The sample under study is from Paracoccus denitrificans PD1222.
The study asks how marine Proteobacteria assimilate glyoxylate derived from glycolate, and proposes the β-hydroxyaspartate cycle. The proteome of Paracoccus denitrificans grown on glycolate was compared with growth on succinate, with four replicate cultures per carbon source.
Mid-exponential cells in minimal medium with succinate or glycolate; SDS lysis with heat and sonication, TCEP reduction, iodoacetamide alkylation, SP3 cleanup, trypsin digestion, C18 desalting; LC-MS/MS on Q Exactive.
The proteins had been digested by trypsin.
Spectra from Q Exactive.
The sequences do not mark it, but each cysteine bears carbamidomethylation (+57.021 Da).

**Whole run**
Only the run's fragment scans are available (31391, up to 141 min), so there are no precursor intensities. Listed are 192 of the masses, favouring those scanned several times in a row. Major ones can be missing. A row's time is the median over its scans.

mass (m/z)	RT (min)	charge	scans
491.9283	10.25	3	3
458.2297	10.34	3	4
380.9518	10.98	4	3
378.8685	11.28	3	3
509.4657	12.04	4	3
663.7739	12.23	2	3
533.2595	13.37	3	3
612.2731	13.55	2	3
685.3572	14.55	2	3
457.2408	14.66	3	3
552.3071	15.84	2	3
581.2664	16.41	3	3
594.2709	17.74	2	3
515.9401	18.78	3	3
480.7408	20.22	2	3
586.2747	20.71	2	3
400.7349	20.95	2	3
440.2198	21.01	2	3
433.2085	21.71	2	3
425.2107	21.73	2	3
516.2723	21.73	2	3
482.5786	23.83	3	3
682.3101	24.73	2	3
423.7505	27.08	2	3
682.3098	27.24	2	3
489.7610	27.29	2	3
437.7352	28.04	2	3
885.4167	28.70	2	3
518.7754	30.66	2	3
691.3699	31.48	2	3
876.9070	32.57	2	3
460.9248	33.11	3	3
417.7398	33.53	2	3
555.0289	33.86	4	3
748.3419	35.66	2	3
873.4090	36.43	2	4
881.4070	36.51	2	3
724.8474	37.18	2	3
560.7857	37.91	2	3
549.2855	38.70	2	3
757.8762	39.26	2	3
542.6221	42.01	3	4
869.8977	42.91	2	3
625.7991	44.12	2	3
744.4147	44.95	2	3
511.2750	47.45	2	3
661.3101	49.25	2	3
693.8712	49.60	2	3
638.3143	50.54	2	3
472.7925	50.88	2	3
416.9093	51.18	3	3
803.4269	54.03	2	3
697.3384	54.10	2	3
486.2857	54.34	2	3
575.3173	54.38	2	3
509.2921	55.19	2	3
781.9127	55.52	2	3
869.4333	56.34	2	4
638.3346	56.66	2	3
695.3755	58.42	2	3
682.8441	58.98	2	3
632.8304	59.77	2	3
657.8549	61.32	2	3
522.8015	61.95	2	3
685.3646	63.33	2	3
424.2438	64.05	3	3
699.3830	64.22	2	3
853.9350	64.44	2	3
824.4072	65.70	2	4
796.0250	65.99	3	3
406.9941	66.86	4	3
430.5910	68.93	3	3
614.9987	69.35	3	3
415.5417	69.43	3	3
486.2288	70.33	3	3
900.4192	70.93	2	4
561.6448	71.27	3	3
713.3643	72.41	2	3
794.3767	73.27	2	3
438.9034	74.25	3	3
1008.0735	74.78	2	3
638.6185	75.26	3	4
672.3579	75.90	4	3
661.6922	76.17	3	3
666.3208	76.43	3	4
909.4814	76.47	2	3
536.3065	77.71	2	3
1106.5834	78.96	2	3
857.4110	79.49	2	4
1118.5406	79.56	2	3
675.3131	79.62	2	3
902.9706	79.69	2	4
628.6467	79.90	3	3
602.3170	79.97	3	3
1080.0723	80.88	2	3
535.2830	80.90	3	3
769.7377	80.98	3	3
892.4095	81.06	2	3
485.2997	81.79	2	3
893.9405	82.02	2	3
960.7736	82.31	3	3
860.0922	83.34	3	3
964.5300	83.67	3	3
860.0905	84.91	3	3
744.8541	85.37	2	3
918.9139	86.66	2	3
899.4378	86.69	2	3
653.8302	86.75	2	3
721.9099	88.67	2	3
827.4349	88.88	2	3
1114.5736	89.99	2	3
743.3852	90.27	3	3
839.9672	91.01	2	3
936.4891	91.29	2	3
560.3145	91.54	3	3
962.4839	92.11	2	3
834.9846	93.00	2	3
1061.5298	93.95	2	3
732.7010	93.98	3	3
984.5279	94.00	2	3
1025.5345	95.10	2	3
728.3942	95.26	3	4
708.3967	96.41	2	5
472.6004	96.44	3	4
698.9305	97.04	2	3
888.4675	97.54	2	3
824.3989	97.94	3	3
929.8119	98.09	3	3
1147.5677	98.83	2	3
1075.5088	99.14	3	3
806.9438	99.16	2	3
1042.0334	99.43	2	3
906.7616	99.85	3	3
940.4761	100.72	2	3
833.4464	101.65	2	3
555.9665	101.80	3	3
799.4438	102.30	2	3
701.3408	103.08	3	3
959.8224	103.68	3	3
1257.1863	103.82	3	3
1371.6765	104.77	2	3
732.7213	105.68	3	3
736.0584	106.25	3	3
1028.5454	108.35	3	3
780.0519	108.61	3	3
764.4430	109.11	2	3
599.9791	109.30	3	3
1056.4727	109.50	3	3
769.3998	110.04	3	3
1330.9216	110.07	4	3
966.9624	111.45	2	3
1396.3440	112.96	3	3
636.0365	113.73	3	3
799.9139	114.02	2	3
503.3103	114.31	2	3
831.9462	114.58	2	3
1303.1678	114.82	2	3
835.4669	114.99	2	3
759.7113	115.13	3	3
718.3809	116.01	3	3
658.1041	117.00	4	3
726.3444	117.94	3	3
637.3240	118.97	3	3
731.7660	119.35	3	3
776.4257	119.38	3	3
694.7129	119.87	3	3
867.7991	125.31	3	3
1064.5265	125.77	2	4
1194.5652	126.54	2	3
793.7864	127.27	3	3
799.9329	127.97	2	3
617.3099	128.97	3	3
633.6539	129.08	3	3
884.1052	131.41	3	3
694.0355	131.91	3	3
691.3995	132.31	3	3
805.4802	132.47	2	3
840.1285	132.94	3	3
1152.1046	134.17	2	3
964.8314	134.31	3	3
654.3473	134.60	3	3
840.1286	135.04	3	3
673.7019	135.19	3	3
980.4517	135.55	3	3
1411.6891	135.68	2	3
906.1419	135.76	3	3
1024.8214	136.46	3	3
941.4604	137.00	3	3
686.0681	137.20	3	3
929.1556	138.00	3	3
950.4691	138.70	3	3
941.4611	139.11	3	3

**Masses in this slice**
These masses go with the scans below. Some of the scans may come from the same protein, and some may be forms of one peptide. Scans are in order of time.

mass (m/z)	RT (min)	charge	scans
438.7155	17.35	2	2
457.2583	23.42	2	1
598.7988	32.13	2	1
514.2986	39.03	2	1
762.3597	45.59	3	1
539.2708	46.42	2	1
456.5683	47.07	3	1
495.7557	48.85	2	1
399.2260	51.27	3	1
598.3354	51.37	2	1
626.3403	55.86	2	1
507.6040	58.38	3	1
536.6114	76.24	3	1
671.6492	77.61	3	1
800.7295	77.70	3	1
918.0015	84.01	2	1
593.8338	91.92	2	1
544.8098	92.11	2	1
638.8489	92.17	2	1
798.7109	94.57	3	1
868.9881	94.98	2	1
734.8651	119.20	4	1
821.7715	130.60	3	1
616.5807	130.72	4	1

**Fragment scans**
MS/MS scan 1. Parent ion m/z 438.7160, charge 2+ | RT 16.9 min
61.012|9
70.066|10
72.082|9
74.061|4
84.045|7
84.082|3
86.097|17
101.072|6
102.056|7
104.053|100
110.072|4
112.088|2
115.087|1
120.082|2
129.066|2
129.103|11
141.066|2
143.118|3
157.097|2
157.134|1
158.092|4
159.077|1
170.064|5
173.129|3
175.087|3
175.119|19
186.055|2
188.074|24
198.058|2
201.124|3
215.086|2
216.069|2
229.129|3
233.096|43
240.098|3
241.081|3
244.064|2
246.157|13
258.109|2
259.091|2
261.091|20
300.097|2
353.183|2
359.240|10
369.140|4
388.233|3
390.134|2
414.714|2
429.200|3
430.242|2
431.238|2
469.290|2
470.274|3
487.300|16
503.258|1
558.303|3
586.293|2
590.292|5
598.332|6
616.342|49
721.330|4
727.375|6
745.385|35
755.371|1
Potential peptides: {"MEEQLAR": 0.99}
From: UDP-N-acetylenolpyruvoylglucosamine reductase (murB, A1BAL1)
Assigned peaks: 175.12 -> y1 | 246.16 -> y2 | 359.24 -> y3 | 487.30 -> y4 | 616.34 -> y5 | 745.39 -> y6 | 261.09 -> b2 | 390.13 -> b3 | 158.09 -> y1-NH3 | 229.13 -> y2-NH3 | 469.29 -> y4-H2O | 470.27 -> y4-NH3 | 598.33 -> y5-H2O | 727.38 -> y6-H2O | 233.10 -> a2 | 240.10 -> internal EQ-H2O | 241.08 -> internal EE-H2O | 258.11 -> internal EQ | 259.09 -> internal EE | 84.05 -> imm E-H2O | 86.10 -> imm L/I | 101.07 -> imm Q | 102.06 -> imm E | 104.05 -> imm M | 112.09 -> imm R-NH3

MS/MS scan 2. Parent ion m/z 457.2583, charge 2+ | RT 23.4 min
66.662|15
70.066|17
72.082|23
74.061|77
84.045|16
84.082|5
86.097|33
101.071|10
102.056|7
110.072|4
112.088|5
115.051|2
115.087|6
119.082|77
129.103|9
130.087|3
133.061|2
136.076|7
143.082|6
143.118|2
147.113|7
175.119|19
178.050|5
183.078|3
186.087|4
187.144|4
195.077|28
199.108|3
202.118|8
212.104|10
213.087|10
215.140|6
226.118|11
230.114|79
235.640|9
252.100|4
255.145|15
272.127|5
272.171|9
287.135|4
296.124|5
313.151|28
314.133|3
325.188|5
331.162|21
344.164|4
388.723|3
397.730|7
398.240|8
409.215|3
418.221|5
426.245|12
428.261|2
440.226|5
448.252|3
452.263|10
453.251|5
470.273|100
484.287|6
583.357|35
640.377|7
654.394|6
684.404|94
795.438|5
Potential peptides: {"TQTLPTPR": 0.99}
From: UDP-N-acetylenolpyruvoylglucosamine reductase (murB, A1BAL1)
Assigned peaks: 175.12 -> y1 | 272.17 -> y2 | 470.27 -> y4 | 235.64 -> y4^2 | 583.36 -> y5 | 684.40 -> y6 | 230.11 -> b2 | 331.16 -> b3 | 255.15 -> y2-NH3 | 452.26 -> y4-H2O | 453.25 -> y4-NH3 | 795.44 -> y7-NH3 | 397.73 -> y7-H2O^2 | 212.10 -> b2-H2O | 213.09 -> b2-NH3 | 313.15 -> b3-H2O | 314.13 -> b3-NH3 | 74.06 -> a1 | 202.12 -> a2 | 448.25 -> p-H2O^2 | 187.14 -> internal TL-CO | 199.11 -> internal PT | 215.14 -> internal TL | 70.07 -> imm P | 84.05 -> imm Q-NH3 | 86.10 -> imm L/I | 101.07 -> imm Q | 112.09 -> imm R-NH3

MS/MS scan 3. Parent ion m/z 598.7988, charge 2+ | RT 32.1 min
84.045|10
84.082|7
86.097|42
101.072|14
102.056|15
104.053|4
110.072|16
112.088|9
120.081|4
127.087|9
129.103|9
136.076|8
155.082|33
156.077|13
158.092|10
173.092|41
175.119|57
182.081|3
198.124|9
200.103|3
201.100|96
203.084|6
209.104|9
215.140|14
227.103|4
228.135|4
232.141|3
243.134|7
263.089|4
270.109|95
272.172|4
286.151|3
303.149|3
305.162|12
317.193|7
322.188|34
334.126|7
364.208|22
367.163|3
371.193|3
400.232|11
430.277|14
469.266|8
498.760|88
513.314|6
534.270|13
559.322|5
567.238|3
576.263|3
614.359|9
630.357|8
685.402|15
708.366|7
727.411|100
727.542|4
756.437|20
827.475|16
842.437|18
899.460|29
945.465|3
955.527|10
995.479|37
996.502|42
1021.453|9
Potential peptides: {"AEPGDPAELAAR": 0.99}
From: UDP-N-acetylenolpyruvoylglucosamine reductase (murB, A1BAL1)
Assigned peaks: 175.12 -> y1 | 317.19 -> y3 | 430.28 -> y4 | 559.32 -> y5 | 630.36 -> y6 | 727.41 -> y7 | 364.21 -> y7^2 | 842.44 -> y8 | 899.46 -> y9 | 996.50 -> y10 | 498.76 -> y10^2 | 567.24 -> b6 | 158.09 -> y1-NH3 | 173.09 -> a2 | 127.09 -> internal PG-CO | 155.08 -> internal PG | 215.14 -> internal EL-CO | 227.10 -> internal EP | 243.13 -> internal EL | 270.11 -> internal PGD | 367.16 -> internal PGDP | 84.05 -> imm E-H2O | 86.10 -> imm L/I | 102.06 -> imm E | 112.09 -> imm R-NH3

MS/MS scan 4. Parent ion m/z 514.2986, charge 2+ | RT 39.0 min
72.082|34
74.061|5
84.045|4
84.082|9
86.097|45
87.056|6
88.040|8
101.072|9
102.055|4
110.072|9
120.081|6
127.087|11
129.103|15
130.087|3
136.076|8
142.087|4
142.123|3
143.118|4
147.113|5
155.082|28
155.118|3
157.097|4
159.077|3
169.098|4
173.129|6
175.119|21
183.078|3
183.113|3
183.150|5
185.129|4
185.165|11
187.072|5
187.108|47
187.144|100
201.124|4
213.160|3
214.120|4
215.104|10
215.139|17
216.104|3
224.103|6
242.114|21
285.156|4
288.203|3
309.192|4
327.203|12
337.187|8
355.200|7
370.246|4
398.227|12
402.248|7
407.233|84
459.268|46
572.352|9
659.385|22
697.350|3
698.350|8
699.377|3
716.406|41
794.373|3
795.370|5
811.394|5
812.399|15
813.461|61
Potential peptides: {"TIPGSIGGAVR": 0.99}
From: UDP-N-acetylenolpyruvoylglucosamine reductase (murB, A1BAL1)
Assigned peaks: 175.12 -> y1 | 402.25 -> y4 | 459.27 -> y5 | 572.35 -> y6 | 659.39 -> y7 | 716.41 -> y8 | 813.46 -> y9 | 407.23 -> y9^2 | 215.14 -> b2 | 699.38 -> y8-NH3 | 398.23 -> y9-H2O^2 | 74.06 -> a1 | 187.14 -> a2 | 127.09 -> internal PG-CO | 155.08 -> internal PG | 173.13 -> internal SI-CO | 183.11 -> internal SI-H2O | 201.12 -> internal SI | 224.10 -> internal PGS-H2O | 242.11 -> internal PGS | 285.16 -> internal GGAV | 355.20 -> internal IPGS | 72.08 -> imm V | 86.10 -> imm L/I

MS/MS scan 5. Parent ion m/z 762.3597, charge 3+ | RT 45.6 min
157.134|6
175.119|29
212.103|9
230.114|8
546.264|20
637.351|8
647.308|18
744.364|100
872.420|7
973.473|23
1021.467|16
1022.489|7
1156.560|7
Potential peptides: {"ALMIHAGPDDYQTQPTGAAGDR": 0.90}
From: Superoxide dismutase, copper/zinc binding protein (Pden_1634, A1B2I8)
Assigned peaks: 175.12 -> y1 | 546.26 -> y6 | 647.31 -> y7 | 744.36 -> y8 | 872.42 -> y9 | 973.47 -> y10 | 637.35 -> b6 | 157.13 -> a2 | 212.10 -> internal QT-H2O | 230.11 -> internal QT

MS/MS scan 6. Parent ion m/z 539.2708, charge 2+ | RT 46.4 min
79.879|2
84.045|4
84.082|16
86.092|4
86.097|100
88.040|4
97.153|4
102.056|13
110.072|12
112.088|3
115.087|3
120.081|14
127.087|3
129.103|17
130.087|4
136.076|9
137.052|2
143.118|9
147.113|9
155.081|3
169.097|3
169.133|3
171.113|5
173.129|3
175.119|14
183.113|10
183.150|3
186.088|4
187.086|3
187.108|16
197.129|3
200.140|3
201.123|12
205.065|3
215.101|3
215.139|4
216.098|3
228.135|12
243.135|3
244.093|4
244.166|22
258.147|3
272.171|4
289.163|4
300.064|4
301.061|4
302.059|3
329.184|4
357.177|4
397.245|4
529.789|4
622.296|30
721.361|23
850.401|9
Potential peptides: {"GGLEVGFENR": 0.99}
From: Oxidoreductase domain protein (Pden_4437, A1BAF7)
Assigned peaks: 175.12 -> y1 | 289.16 -> y2 | 622.30 -> y5 | 721.36 -> y6 | 850.40 -> y7 | 228.14 -> b3 | 357.18 -> b4 | 200.14 -> a3 | 329.18 -> a4 | 143.12 -> internal GL-CO | 171.11 -> internal GL | 215.14 -> internal LE-CO | 216.10 -> internal EN-CO | 243.14 -> internal LE | 244.09 -> internal EN | 84.05 -> imm E-H2O | 86.10 -> imm L/I | 102.06 -> imm E | 112.09 -> imm R-NH3 | 120.08 -> imm F

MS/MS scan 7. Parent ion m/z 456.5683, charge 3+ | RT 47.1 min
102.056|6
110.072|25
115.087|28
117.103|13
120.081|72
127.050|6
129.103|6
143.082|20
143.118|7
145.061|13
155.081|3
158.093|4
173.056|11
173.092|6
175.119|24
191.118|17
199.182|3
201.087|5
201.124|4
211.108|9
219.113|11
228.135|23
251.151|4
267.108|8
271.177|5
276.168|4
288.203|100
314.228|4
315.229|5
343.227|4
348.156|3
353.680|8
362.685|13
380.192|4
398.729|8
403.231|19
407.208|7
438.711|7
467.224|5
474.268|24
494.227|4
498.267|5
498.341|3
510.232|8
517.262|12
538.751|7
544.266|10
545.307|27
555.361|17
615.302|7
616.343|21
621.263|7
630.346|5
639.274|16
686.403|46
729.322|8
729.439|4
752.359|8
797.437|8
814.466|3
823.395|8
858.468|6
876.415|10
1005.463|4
Potential peptides: {"DGSLHEIAAADLR": 0.99}
From: UDP-N-acetylenolpyruvoylglucosamine reductase (murB, A1BAL1)
Assigned peaks: 175.12 -> y1 | 288.20 -> y2 | 403.23 -> y3 | 474.27 -> y4 | 545.31 -> y5 | 616.34 -> y6 | 858.47 -> y8 | 498.27 -> y9^2 | 173.06 -> b2 | 510.23 -> b5 | 639.27 -> b6 | 752.36 -> b7 | 823.40 -> b8 | 158.09 -> y1-NH3 | 271.18 -> y2-NH3 | 621.26 -> b6-H2O | 876.42 -> b9-H2O | 438.71 -> b9-H2O^2 | 145.06 -> a2 | 201.12 -> internal SL | 251.15 -> internal LH | 267.11 -> internal HE | 380.19 -> internal LHE | 467.22 -> internal SLHE | 102.06 -> imm E | 110.07 -> imm H
Likely interfering peptide: AAFAEFNAHMTR, charge 3, m/z 455.88; its peaks: 143.08 -> b2 | 276.17 -> y2 | 407.21 -> y3 | 544.27 -> y4 | 615.30 -> y5 | 1005.46 -> y8

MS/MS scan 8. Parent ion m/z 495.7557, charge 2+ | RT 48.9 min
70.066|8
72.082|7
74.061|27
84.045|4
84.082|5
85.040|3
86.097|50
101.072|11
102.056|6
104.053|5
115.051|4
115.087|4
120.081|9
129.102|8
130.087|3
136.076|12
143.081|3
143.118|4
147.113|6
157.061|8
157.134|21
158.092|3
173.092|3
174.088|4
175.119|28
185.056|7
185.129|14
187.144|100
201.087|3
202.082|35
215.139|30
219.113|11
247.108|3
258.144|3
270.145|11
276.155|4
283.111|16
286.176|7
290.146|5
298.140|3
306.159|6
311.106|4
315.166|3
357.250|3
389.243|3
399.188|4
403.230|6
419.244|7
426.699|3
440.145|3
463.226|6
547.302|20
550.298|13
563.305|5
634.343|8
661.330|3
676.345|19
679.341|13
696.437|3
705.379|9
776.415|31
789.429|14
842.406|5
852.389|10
Potential peptides: {"SNLEQLMR": 0.99}
From: Isochorismatase (Pden_2383, A1B4M9)
Assigned peaks: 175.12 -> y1 | 306.16 -> y2 | 419.24 -> y3 | 547.30 -> y4 | 676.35 -> y5 | 789.43 -> y6 | 202.08 -> b2 | 315.17 -> b3 | 158.09 -> y1-NH3 | 185.06 -> b2-NH3 | 298.14 -> b3-NH3 | 174.09 -> a2 | 84.05 -> imm E-H2O | 86.10 -> imm L/I | 101.07 -> imm Q | 102.06 -> imm E | 104.05 -> imm M

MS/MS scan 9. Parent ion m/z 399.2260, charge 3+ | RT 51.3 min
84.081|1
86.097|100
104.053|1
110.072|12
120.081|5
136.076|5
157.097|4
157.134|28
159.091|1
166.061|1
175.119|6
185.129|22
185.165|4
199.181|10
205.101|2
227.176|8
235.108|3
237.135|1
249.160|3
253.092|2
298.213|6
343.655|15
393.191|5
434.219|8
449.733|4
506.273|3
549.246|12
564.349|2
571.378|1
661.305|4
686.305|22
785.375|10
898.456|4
Potential peptides: {"LALLVHDMQR": 0.99}
From: Isochorismatase (Pden_2383, A1B4M9)
Assigned peaks: 175.12 -> y1 | 434.22 -> y3 | 549.25 -> y4 | 686.31 -> y5 | 343.66 -> y5^2 | 785.38 -> y6 | 393.19 -> y6^2 | 898.46 -> y7 | 449.73 -> y7^2 | 506.27 -> y8^2 | 185.13 -> b2 | 298.21 -> b3 | 157.13 -> a2 | 199.18 -> internal LL-CO | 227.18 -> internal LL | 237.14 -> internal VH | 253.09 -> internal HD | 86.10 -> imm L/I | 104.05 -> imm M | 110.07 -> imm H

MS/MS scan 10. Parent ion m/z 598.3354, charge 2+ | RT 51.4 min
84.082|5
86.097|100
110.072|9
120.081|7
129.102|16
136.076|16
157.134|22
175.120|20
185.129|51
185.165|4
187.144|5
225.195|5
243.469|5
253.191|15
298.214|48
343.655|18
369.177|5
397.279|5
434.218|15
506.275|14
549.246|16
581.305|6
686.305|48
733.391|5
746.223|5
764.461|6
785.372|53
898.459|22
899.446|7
Same neutral mass as scan 9, at another charge and at about the same time. The peaks in common include scan 9's y1, y3, y4, y5, y5^2, y6, y7 and y8^2.
Potential peptides: {"LALLVHDMQR": 0.99}
From: Isochorismatase (Pden_2383, A1B4M9)
Assigned peaks: 175.12 -> y1 | 434.22 -> y3 | 549.25 -> y4 | 686.31 -> y5 | 343.66 -> y5^2 | 785.37 -> y6 | 898.46 -> y7 | 506.28 -> y8^2 | 185.13 -> b2 | 298.21 -> b3 | 157.13 -> a2 | 397.28 -> internal ALLV | 86.10 -> imm L/I | 110.07 -> imm H

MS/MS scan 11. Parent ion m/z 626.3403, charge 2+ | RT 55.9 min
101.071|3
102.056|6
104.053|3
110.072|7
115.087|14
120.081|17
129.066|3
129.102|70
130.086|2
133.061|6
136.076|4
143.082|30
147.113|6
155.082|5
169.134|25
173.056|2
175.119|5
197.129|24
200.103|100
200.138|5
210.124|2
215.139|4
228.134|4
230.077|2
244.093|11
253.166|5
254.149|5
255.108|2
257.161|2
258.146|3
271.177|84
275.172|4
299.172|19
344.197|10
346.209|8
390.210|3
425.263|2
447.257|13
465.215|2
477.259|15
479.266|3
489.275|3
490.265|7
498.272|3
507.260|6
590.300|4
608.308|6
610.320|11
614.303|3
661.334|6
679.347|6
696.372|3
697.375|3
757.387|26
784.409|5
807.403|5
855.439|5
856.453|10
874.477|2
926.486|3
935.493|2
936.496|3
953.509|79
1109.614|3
Potential peptides: {"AAGVPVFYTAQK": 0.99}
From: Isochorismatase (Pden_2383, A1B4M9)
Assigned peaks: 147.11 -> y1 | 275.17 -> y2 | 346.21 -> y3 | 447.26 -> y4 | 610.32 -> y5 | 757.39 -> y6 | 856.45 -> y7 | 953.51 -> y8 | 477.26 -> y8^2 | 143.08 -> b2 | 200.10 -> b3 | 299.17 -> b4 | 129.10 -> y1-H2O | 130.09 -> y1-NH3 | 257.16 -> y2-H2O | 258.15 -> y2-NH3 | 935.49 -> y8-H2O | 115.09 -> a2 | 271.18 -> a4 | 129.07 -> internal AG | 169.13 -> internal VP-CO | 197.13 -> internal VP | 228.13 -> internal AGV | 254.15 -> internal GVP | 344.20 -> internal PVF | 507.26 -> internal PVFY | 608.31 -> internal PVFYT | 679.35 -> internal PVFYTA | 101.07 -> imm Q | 120.08 -> imm F | 136.08 -> imm Y

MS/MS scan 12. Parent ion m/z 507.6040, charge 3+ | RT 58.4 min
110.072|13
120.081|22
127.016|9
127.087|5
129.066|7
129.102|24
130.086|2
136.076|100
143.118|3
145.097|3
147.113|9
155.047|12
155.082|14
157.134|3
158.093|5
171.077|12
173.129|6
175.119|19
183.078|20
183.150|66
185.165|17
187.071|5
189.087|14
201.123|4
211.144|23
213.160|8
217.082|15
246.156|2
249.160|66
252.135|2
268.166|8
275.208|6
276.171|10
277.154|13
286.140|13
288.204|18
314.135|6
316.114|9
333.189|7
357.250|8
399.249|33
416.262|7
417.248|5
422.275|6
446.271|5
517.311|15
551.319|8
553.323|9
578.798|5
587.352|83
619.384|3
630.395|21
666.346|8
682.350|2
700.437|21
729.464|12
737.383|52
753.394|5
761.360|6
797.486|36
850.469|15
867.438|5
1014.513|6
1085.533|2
Potential peptides: {"PGPLAAFNAEHGIAR": 0.90}
From: Oxidoreductase domain protein (Pden_4437, A1BAF7)
Assigned peaks: 175.12 -> y1 | 246.16 -> y2 | 416.26 -> y4 | 553.32 -> y5 | 753.39 -> y7 | 867.44 -> y8 | 1014.51 -> y9 | 578.80 -> y11^2 | 155.08 -> b2 | 252.14 -> b3 | 158.09 -> y1-NH3 | 127.09 -> a2 | 110.07 -> imm H | 120.08 -> imm F

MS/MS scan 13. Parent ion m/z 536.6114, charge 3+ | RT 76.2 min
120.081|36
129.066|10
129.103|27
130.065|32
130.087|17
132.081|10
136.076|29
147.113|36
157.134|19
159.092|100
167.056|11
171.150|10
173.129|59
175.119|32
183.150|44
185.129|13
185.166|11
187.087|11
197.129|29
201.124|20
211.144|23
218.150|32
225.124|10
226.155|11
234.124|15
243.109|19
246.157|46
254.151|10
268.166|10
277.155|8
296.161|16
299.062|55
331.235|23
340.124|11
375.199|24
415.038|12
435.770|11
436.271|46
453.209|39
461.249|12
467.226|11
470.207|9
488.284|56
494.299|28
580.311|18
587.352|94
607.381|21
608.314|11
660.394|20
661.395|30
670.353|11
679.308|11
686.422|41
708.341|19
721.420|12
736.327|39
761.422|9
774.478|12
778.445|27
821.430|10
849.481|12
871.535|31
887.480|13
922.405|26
Potential peptides: {"HSDLPEGWVVIEAR": 0.99}
From: UDP-N-acetylenolpyruvoylglucosamine reductase (murB, A1BAL1)
Assigned peaks: 175.12 -> y1 | 246.16 -> y2 | 375.20 -> y3 | 488.28 -> y4 | 587.35 -> y5 | 686.42 -> y6 | 340.12 -> b3 | 453.21 -> b4 | 679.31 -> b6 | 736.33 -> b7 | 922.41 -> b8 | 608.31 -> b11-H2O^2 | 470.21 -> internal PEGW | 159.09 -> imm W

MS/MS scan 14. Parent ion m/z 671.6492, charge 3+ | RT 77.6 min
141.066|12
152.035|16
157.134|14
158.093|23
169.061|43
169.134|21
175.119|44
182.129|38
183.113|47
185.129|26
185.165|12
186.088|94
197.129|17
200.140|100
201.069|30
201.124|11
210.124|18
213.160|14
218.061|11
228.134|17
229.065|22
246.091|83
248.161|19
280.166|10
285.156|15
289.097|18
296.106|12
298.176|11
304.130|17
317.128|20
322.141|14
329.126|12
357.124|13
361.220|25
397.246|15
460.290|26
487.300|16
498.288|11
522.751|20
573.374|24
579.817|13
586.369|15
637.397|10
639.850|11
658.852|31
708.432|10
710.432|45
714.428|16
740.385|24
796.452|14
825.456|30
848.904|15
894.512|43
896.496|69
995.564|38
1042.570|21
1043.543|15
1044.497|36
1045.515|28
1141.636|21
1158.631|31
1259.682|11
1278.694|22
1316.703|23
Potential peptides: {"MNAGCYGTYVADHLVSVR": 0.99}
From: UDP-N-acetylenolpyruvoylglucosamine reductase (murB, A1BAL1)
Assigned peaks: 175.12 -> y1 | 361.22 -> y3 | 460.29 -> y4 | 573.37 -> y5 | 710.43 -> y6 | 825.46 -> y7 | 896.50 -> y8 | 995.56 -> y9 | 498.29 -> y9^2 | 1158.63 -> y10 | 579.82 -> y10^2 | 1259.68 -> y11 | 1316.70 -> y12 | 658.85 -> y12^2 | 740.39 -> y13^2 | 848.90 -> y15^2 | 246.09 -> b2 | 317.13 -> b3 | 158.09 -> y1-NH3 | 229.07 -> b2-NH3 | 357.12 -> b4-NH3 | 289.10 -> internal AGC | 304.13 -> internal YGT-H2O | 322.14 -> internal YGT

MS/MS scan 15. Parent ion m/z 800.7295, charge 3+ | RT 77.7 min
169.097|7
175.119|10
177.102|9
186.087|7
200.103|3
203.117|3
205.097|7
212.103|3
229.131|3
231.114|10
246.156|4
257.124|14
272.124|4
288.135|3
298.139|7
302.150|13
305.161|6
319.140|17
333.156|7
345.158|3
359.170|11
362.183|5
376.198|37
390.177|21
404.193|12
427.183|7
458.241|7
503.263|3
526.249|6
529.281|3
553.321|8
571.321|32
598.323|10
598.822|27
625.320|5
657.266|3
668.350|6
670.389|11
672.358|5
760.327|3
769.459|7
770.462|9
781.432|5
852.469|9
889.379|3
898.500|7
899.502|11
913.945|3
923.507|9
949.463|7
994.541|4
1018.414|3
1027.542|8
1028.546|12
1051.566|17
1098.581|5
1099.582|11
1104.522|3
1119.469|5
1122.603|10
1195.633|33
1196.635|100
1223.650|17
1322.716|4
Potential peptides: {"GFNAIACEGGTVTAGAAALDAHVAR": 0.99}
From: UDP-N-acetylenolpyruvoylglucosamine reductase (murB, A1BAL1)
Assigned peaks: 175.12 -> y1 | 246.16 -> y2 | 553.32 -> y5 | 668.35 -> y6 | 781.43 -> y7 | 852.47 -> y8 | 923.51 -> y9 | 994.54 -> y10 | 1051.57 -> y11 | 1122.60 -> y12 | 1223.65 -> y13 | 1322.72 -> y14 | 913.95 -> y19^2 | 949.46 -> y20^2 | 205.10 -> b2 | 319.14 -> b3 | 390.18 -> b4 | 503.26 -> b5 | 229.13 -> y2-NH3 | 1104.52 -> b24-H2O^2 | 177.10 -> a2 | 362.18 -> a4 | 333.16 -> internal FNA | 345.16 -> internal IAC
Likely interfering peptide: AGAGFPAEEVVPAIDR, charge 2, m/z 799.91; its peaks: 200.10 -> b3 | 257.12 -> b4 | 404.19 -> b5 | 571.32 -> y5 | 670.39 -> y6 | 769.46 -> y7 | 898.50 -> y8 | 1027.54 -> y9 | 1098.58 -> y10 | 1195.63 -> y11

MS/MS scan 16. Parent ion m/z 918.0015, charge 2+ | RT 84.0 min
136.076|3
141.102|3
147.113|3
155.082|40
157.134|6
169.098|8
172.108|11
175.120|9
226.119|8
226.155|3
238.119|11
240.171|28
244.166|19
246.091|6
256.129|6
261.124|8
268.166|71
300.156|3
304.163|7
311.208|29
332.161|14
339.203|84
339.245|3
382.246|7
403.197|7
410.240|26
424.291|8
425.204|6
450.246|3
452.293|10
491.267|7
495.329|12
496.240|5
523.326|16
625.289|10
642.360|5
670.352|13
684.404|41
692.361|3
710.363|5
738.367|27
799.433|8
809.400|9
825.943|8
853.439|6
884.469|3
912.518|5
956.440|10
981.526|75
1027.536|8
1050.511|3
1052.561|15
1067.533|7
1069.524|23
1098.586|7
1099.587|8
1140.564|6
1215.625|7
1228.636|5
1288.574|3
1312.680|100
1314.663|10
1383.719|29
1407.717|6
Potential peptides: {"ALPGIAPYAPPTEAELPK": 0.99}
From: Isochorismatase (Pden_2383, A1B4M9)
Assigned peaks: 147.11 -> y1 | 244.17 -> y2 | 884.47 -> y8 | 981.53 -> y9 | 491.27 -> y9^2 | 1052.56 -> y10 | 1215.63 -> y11 | 1312.68 -> y12 | 1383.72 -> y13 | 692.36 -> y13^2 | 825.94 -> y16^2 | 339.20 -> b4 | 452.29 -> b5 | 523.33 -> b6 | 226.16 -> y2-H2O | 157.13 -> a2 | 311.21 -> a4 | 424.29 -> a5 | 495.33 -> a6 | 141.10 -> internal AP-CO | 155.08 -> internal PG | 169.10 -> internal AP | 261.12 -> internal PY | 268.17 -> internal LPG | 332.16 -> internal APY | 403.20 -> internal APYA | 425.20 -> internal PPTE | 496.24 -> internal PPTEA | 136.08 -> imm Y
Likely interfering peptide: QIAM(ox)HIAATNPASLSEADLDPALVER, charge 3, m/z 917.13; its peaks: 175.12 -> y1 | 304.16 -> y2 | 684.40 -> y6 | 710.36 -> b6 | 799.43 -> y7 | 912.52 -> y8 | 1027.54 -> y9 | 1067.53 -> b10 | 1098.59 -> y10 | 1314.66 -> y12

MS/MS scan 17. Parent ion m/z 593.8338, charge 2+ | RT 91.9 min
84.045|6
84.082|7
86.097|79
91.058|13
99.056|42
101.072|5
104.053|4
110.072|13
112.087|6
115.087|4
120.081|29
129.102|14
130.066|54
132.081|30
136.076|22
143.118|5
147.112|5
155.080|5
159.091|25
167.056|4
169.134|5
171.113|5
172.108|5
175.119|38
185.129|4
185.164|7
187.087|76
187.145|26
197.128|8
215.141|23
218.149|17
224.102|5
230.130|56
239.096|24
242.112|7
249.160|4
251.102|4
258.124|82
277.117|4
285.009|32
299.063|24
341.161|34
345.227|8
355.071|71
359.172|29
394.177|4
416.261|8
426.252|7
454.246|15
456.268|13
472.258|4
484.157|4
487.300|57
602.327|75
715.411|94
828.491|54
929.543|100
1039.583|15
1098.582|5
Potential peptides: {"AWTLIDAAGLR": 0.99}
From: UDP-N-acetylenolpyruvoylglucosamine reductase (murB, A1BAL1)
Assigned peaks: 175.12 -> y1 | 345.23 -> y3 | 416.26 -> y4 | 487.30 -> y5 | 602.33 -> y6 | 715.41 -> y7 | 828.49 -> y8 | 929.54 -> y9 | 258.12 -> b2 | 359.17 -> b3 | 472.26 -> b4 | 456.27 -> y9-H2O^2 | 341.16 -> b3-H2O | 454.25 -> b4-H2O | 230.13 -> a2 | 143.12 -> internal GL-CO | 171.11 -> internal GL | 187.15 -> internal TL-CO | 197.13 -> internal TL-H2O | 215.14 -> internal TL | 86.10 -> imm L/I | 112.09 -> imm R-NH3 | 159.09 -> imm W

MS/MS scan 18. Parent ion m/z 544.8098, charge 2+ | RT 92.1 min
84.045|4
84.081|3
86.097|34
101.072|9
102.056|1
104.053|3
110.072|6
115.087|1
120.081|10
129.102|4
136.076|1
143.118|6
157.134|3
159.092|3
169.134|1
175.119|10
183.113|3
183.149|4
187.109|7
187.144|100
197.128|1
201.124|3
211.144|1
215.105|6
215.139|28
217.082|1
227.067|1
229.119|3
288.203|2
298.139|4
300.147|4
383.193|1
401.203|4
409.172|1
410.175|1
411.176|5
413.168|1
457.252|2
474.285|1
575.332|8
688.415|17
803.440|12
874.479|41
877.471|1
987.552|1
Potential peptides: {"TLADLTWLR": 0.99}
From: UDP-N-acetylenolpyruvoylglucosamine reductase (murB, A1BAL1)
Assigned peaks: 175.12 -> y1 | 288.20 -> y2 | 474.29 -> y3 | 575.33 -> y4 | 688.42 -> y5 | 803.44 -> y6 | 874.48 -> y7 | 215.14 -> b2 | 401.20 -> b4 | 457.25 -> y3-NH3 | 197.13 -> b2-H2O | 383.19 -> b4-H2O | 187.14 -> a2 | 201.12 -> internal DL-CO | 229.12 -> internal DL | 86.10 -> imm L/I | 159.09 -> imm W

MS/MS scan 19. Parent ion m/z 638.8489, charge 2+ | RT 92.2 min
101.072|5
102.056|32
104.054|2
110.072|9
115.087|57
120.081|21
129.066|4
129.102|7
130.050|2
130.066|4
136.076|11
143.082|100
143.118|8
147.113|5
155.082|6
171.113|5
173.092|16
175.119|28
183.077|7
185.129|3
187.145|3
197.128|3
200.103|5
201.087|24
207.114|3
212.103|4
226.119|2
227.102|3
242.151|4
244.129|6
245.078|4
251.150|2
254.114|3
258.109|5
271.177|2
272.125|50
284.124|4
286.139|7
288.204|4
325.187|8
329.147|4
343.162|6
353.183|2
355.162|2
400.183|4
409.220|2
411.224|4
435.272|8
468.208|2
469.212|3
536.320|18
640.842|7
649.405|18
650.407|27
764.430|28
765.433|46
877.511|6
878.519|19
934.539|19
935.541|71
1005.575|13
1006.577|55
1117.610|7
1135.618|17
Potential peptides: {"AAEAGLDLTFLR": 0.99}
From: UDP-N-acetylenolpyruvoylglucosamine reductase (murB, A1BAL1)
Assigned peaks: 175.12 -> y1 | 288.20 -> y2 | 435.27 -> y3 | 536.32 -> y4 | 649.41 -> y5 | 764.43 -> y6 | 877.51 -> y7 | 934.54 -> y8 | 1005.58 -> y9 | 143.08 -> b2 | 272.13 -> b3 | 343.16 -> b4 | 400.18 -> b5 | 271.18 -> y2-NH3 | 254.11 -> b3-H2O | 115.09 -> a2 | 244.13 -> a3 | 101.07 -> internal AG-CO | 129.07 -> internal AG | 143.12 -> internal GL-CO | 171.11 -> internal GL | 173.09 -> internal AE-CO | 183.08 -> internal AE-H2O | 201.09 -> internal AE | 242.15 -> internal AGL | 258.11 -> internal EAG | 286.14 -> internal GLD | 329.15 -> internal AEAG | 102.06 -> imm E | 120.08 -> imm F

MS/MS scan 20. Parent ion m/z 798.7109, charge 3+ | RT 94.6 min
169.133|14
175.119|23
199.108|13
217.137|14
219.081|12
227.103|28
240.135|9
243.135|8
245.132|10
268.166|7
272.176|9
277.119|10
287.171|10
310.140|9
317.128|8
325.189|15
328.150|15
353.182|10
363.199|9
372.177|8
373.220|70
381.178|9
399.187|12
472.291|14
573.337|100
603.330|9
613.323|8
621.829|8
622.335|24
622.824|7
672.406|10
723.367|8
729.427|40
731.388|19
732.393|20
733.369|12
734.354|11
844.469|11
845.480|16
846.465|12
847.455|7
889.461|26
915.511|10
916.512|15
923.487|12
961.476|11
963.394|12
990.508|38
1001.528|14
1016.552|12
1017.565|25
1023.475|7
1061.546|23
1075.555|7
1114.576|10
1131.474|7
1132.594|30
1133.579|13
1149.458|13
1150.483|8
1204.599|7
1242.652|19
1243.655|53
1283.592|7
Potential peptides: {"EKQDMAMEWIAATCGVPLSTR": 0.99}
From: Isochorismatase (Pden_2383, A1B4M9)
Assigned peaks: 175.12 -> y1 | 363.20 -> y3 | 573.34 -> y5 | 287.17 -> y5^2 | 672.41 -> y6 | 729.43 -> y7 | 889.46 -> y8 | 990.51 -> y9 | 1061.55 -> y10 | 1132.59 -> y11 | 963.39 -> b8 | 1149.46 -> b9 | 1114.58 -> y11-H2O | 240.14 -> b2-H2O | 1131.47 -> b9-H2O | 317.13 -> internal CGV

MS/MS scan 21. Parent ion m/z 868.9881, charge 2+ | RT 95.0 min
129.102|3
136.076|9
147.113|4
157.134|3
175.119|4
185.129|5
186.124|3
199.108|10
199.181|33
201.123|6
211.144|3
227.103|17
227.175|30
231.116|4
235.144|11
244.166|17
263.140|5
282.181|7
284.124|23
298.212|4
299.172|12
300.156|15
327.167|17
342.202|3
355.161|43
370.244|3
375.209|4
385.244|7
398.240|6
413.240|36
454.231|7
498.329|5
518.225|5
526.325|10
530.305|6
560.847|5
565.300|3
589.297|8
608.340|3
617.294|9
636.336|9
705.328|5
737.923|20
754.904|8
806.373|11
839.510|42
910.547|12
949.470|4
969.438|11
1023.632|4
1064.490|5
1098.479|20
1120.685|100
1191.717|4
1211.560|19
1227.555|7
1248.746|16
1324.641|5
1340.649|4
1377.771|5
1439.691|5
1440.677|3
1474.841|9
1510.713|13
Potential peptides: {"VYPEGAPLAPVIGNIAR": 0.99}
From: Isochorismatase (Pden_2383, A1B4M9)
Assigned peaks: 175.12 -> y1 | 530.31 -> y5 | 839.51 -> y8 | 910.55 -> y9 | 1023.63 -> y10 | 1120.69 -> y11 | 560.85 -> y11^2 | 1191.72 -> y12 | 1248.75 -> y13 | 1474.84 -> y15 | 737.92 -> y15^2 | 263.14 -> b2 | 617.29 -> b6 | 235.14 -> a2 | 589.30 -> a6 | 282.18 -> internal APL | 284.12 -> internal PEG | 299.17 -> internal NIA | 355.16 -> internal PEGA | 398.24 -> internal IGNI | 565.30 -> internal PEGAPL | 136.08 -> imm Y
Likely interfering peptide: IIADIIEYTSNEMPK, charge 2, m/z 868.94; its peaks: 147.11 -> y1 | 227.18 -> b2 | 244.17 -> y2 | 298.21 -> b3 | 375.21 -> y3 | 413.24 -> b4 | 526.33 -> b5 | 705.33 -> y6 | 806.37 -> y7 | 969.44 -> y8 | 1098.48 -> y9 | 1211.56 -> y10 | 1324.64 -> y11 | 1510.71 -> y13

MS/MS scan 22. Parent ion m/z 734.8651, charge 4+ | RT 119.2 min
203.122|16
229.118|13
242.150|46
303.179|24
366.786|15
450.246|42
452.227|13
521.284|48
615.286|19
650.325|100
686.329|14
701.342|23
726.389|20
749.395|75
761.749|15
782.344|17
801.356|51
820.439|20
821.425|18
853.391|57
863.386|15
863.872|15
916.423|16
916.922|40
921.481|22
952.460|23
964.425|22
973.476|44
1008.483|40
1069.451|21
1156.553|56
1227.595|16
Potential peptides: {"GRDQLMICGVYAHIGCLATAVEAFQR": 0.90}
From: Isochorismatase (Pden_2383, A1B4M9)
Assigned peaks: 303.18 -> y2 | 450.25 -> y3 | 521.28 -> y4 | 650.33 -> y5 | 749.40 -> y6 | 820.44 -> y7 | 921.48 -> y8 | 701.34 -> b6 | 916.42 -> b16^2 | 1008.48 -> b18^2 | 973.48 -> y18-NH3^2 | 229.12 -> internal VE | 242.15 -> internal QL

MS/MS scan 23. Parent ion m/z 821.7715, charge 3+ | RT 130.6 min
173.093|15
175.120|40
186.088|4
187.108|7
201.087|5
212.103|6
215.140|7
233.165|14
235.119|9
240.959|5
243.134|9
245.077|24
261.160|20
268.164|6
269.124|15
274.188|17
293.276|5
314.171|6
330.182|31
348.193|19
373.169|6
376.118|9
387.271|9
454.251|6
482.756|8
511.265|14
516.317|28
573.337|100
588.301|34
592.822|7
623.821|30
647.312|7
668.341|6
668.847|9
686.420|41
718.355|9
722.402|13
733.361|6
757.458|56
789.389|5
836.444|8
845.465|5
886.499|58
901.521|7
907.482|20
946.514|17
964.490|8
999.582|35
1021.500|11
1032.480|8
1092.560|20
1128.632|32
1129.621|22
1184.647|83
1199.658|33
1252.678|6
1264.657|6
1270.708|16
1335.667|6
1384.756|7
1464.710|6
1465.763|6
Potential peptides: {"HPNFLLNAGGATAAELEALGELVR": 0.99}
From: UDP-N-acetylenolpyruvoylglucosamine reductase (murB, A1BAL1)
Assigned peaks: 175.12 -> y1 | 274.19 -> y2 | 387.27 -> y3 | 516.32 -> y4 | 573.34 -> y5 | 686.42 -> y6 | 757.46 -> y7 | 886.50 -> y8 | 999.58 -> y9 | 1128.63 -> y10 | 1199.66 -> y11 | 1270.71 -> y12 | 235.12 -> b2 | 722.40 -> b6 | 836.44 -> b7 | 907.48 -> b8 | 454.25 -> b8^2 | 964.49 -> b9 | 482.76 -> b9^2 | 511.27 -> b10^2 | 1092.56 -> b11 | 1264.66 -> b13 | 1335.67 -> b14 | 668.34 -> b14^2 | 1464.71 -> b15 | 1252.68 -> y12-H2O | 588.30 -> b12-H2O^2 | 623.82 -> b13-H2O^2 | 173.09 -> internal AT | 186.09 -> internal NA | 201.09 -> internal AE | 212.10 -> internal PN | 215.14 -> internal EL-CO | 233.17 -> internal FL-CO | 243.13 -> internal EL | 261.16 -> internal FL | 314.17 -> internal AEL | 373.17 -> internal TAAE | 668.85 -> b14^2 iso1

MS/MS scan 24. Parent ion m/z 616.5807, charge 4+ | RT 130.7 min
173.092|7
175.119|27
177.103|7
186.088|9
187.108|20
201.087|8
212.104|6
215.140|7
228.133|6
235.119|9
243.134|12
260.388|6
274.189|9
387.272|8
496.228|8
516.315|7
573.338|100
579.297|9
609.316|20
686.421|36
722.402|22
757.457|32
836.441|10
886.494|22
Same neutral mass as scan 23, at another charge and at about the same time. Shared peaks include that scan's y1, y2, y3, y4, y5, y6, y7 and y8.
Potential peptides: {"HPNFLLNAGGATAAELEALGELVR": 0.99}
From: UDP-N-acetylenolpyruvoylglucosamine reductase (murB, A1BAL1)
Assigned peaks: 175.12 -> y1 | 274.19 -> y2 | 387.27 -> y3 | 516.32 -> y4 | 573.34 -> y5 | 686.42 -> y6 | 757.46 -> y7 | 886.49 -> y8 | 235.12 -> b2 | 496.23 -> b4 | 609.32 -> b5 | 722.40 -> b6 | 836.44 -> b7 | 173.09 -> internal AT | 186.09 -> internal NA | 201.09 -> internal AE | 212.10 -> internal PN | 215.14 -> internal EL-CO | 228.13 -> internal LN | 243.13 -> internal EL

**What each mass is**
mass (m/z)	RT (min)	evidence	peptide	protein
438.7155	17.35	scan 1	MEEQLAR	murB
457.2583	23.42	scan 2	TQTLPTPR	murB
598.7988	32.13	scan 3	AEPGDPAELAAR	murB
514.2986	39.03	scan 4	TIPGSIGGAVR	murB
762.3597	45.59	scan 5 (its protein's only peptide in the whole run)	ALMIHAGPDDYQTQPTGAAGDR	Superoxide dismutase, copper/zinc binding protein (A1B2I8) (rests on one peptide)
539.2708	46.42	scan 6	GGLEVGFENR	Oxidoreductase domain protein (A1BAF7)
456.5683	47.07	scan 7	DGSLHEIAAADLR	murB
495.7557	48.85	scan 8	SNLEQLMR	Isochorismatase (A1B4M9)
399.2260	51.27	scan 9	LALLVHDMQR	Isochorismatase (A1B4M9)
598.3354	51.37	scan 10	LALLVHDMQR	Isochorismatase (A1B4M9)
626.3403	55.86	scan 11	AAGVPVFYTAQK	Isochorismatase (A1B4M9)
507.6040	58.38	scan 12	PGPLAAFNAEHGIAR	Oxidoreductase domain protein (A1BAF7)
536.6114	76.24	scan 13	HSDLPEGWVVIEAR	murB
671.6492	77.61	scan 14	MNAGCYGTYVADHLVSVR	murB
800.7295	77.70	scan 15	GFNAIACEGGTVTAGAAALDAHVAR	murB
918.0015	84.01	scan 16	ALPGIAPYAPPTEAELPK	Isochorismatase (A1B4M9)
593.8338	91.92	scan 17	AWTLIDAAGLR	murB
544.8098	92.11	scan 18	TLADLTWLR	murB
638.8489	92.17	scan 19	AAEAGLDLTFLR	murB
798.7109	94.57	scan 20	EKQDMAMEWIAATCGVPLSTR	Isochorismatase (A1B4M9)
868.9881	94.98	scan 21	VYPEGAPLAPVIGNIAR	Isochorismatase (A1B4M9)
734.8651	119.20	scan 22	GRDQLMICGVYAHIGCLATAVEAFQR	Isochorismatase (A1B4M9)
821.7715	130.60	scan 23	HPNFLLNAGGATAAELEALGELVR	murB
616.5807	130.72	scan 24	HPNFLLNAGGATAAELEALGELVR	murB

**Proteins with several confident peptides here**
- Scans 1, 2, 3, 4, 7, 13, 14, 15, 17, 18, 19, 23 and 24: 12 peptides of UDP-N-acetylenolpyruvoylglucosamine reductase (murB, A1BAL1). These scans cover residues 2-9, 17-25, 81-105, 107-147, 152-164, 169-182, 185-203, 239-249 and 262-285 of its 306 residues.
- Scans 6 and 12: 2 peptides of Oxidoreductase domain protein (Pden_4437, A1BAF7). These scans cover residues 36-50 and 268-277 of its 349 residues.
- Scans 8, 9, 10, 11, 16, 20, 21 and 22: 7 peptides of Isochorismatase (Pden_2383, A1B4M9). These scans cover residues 2-19, 31-40, 45-61, 68-79, 131-138, 141-166 and 183-203 of its 218 residues.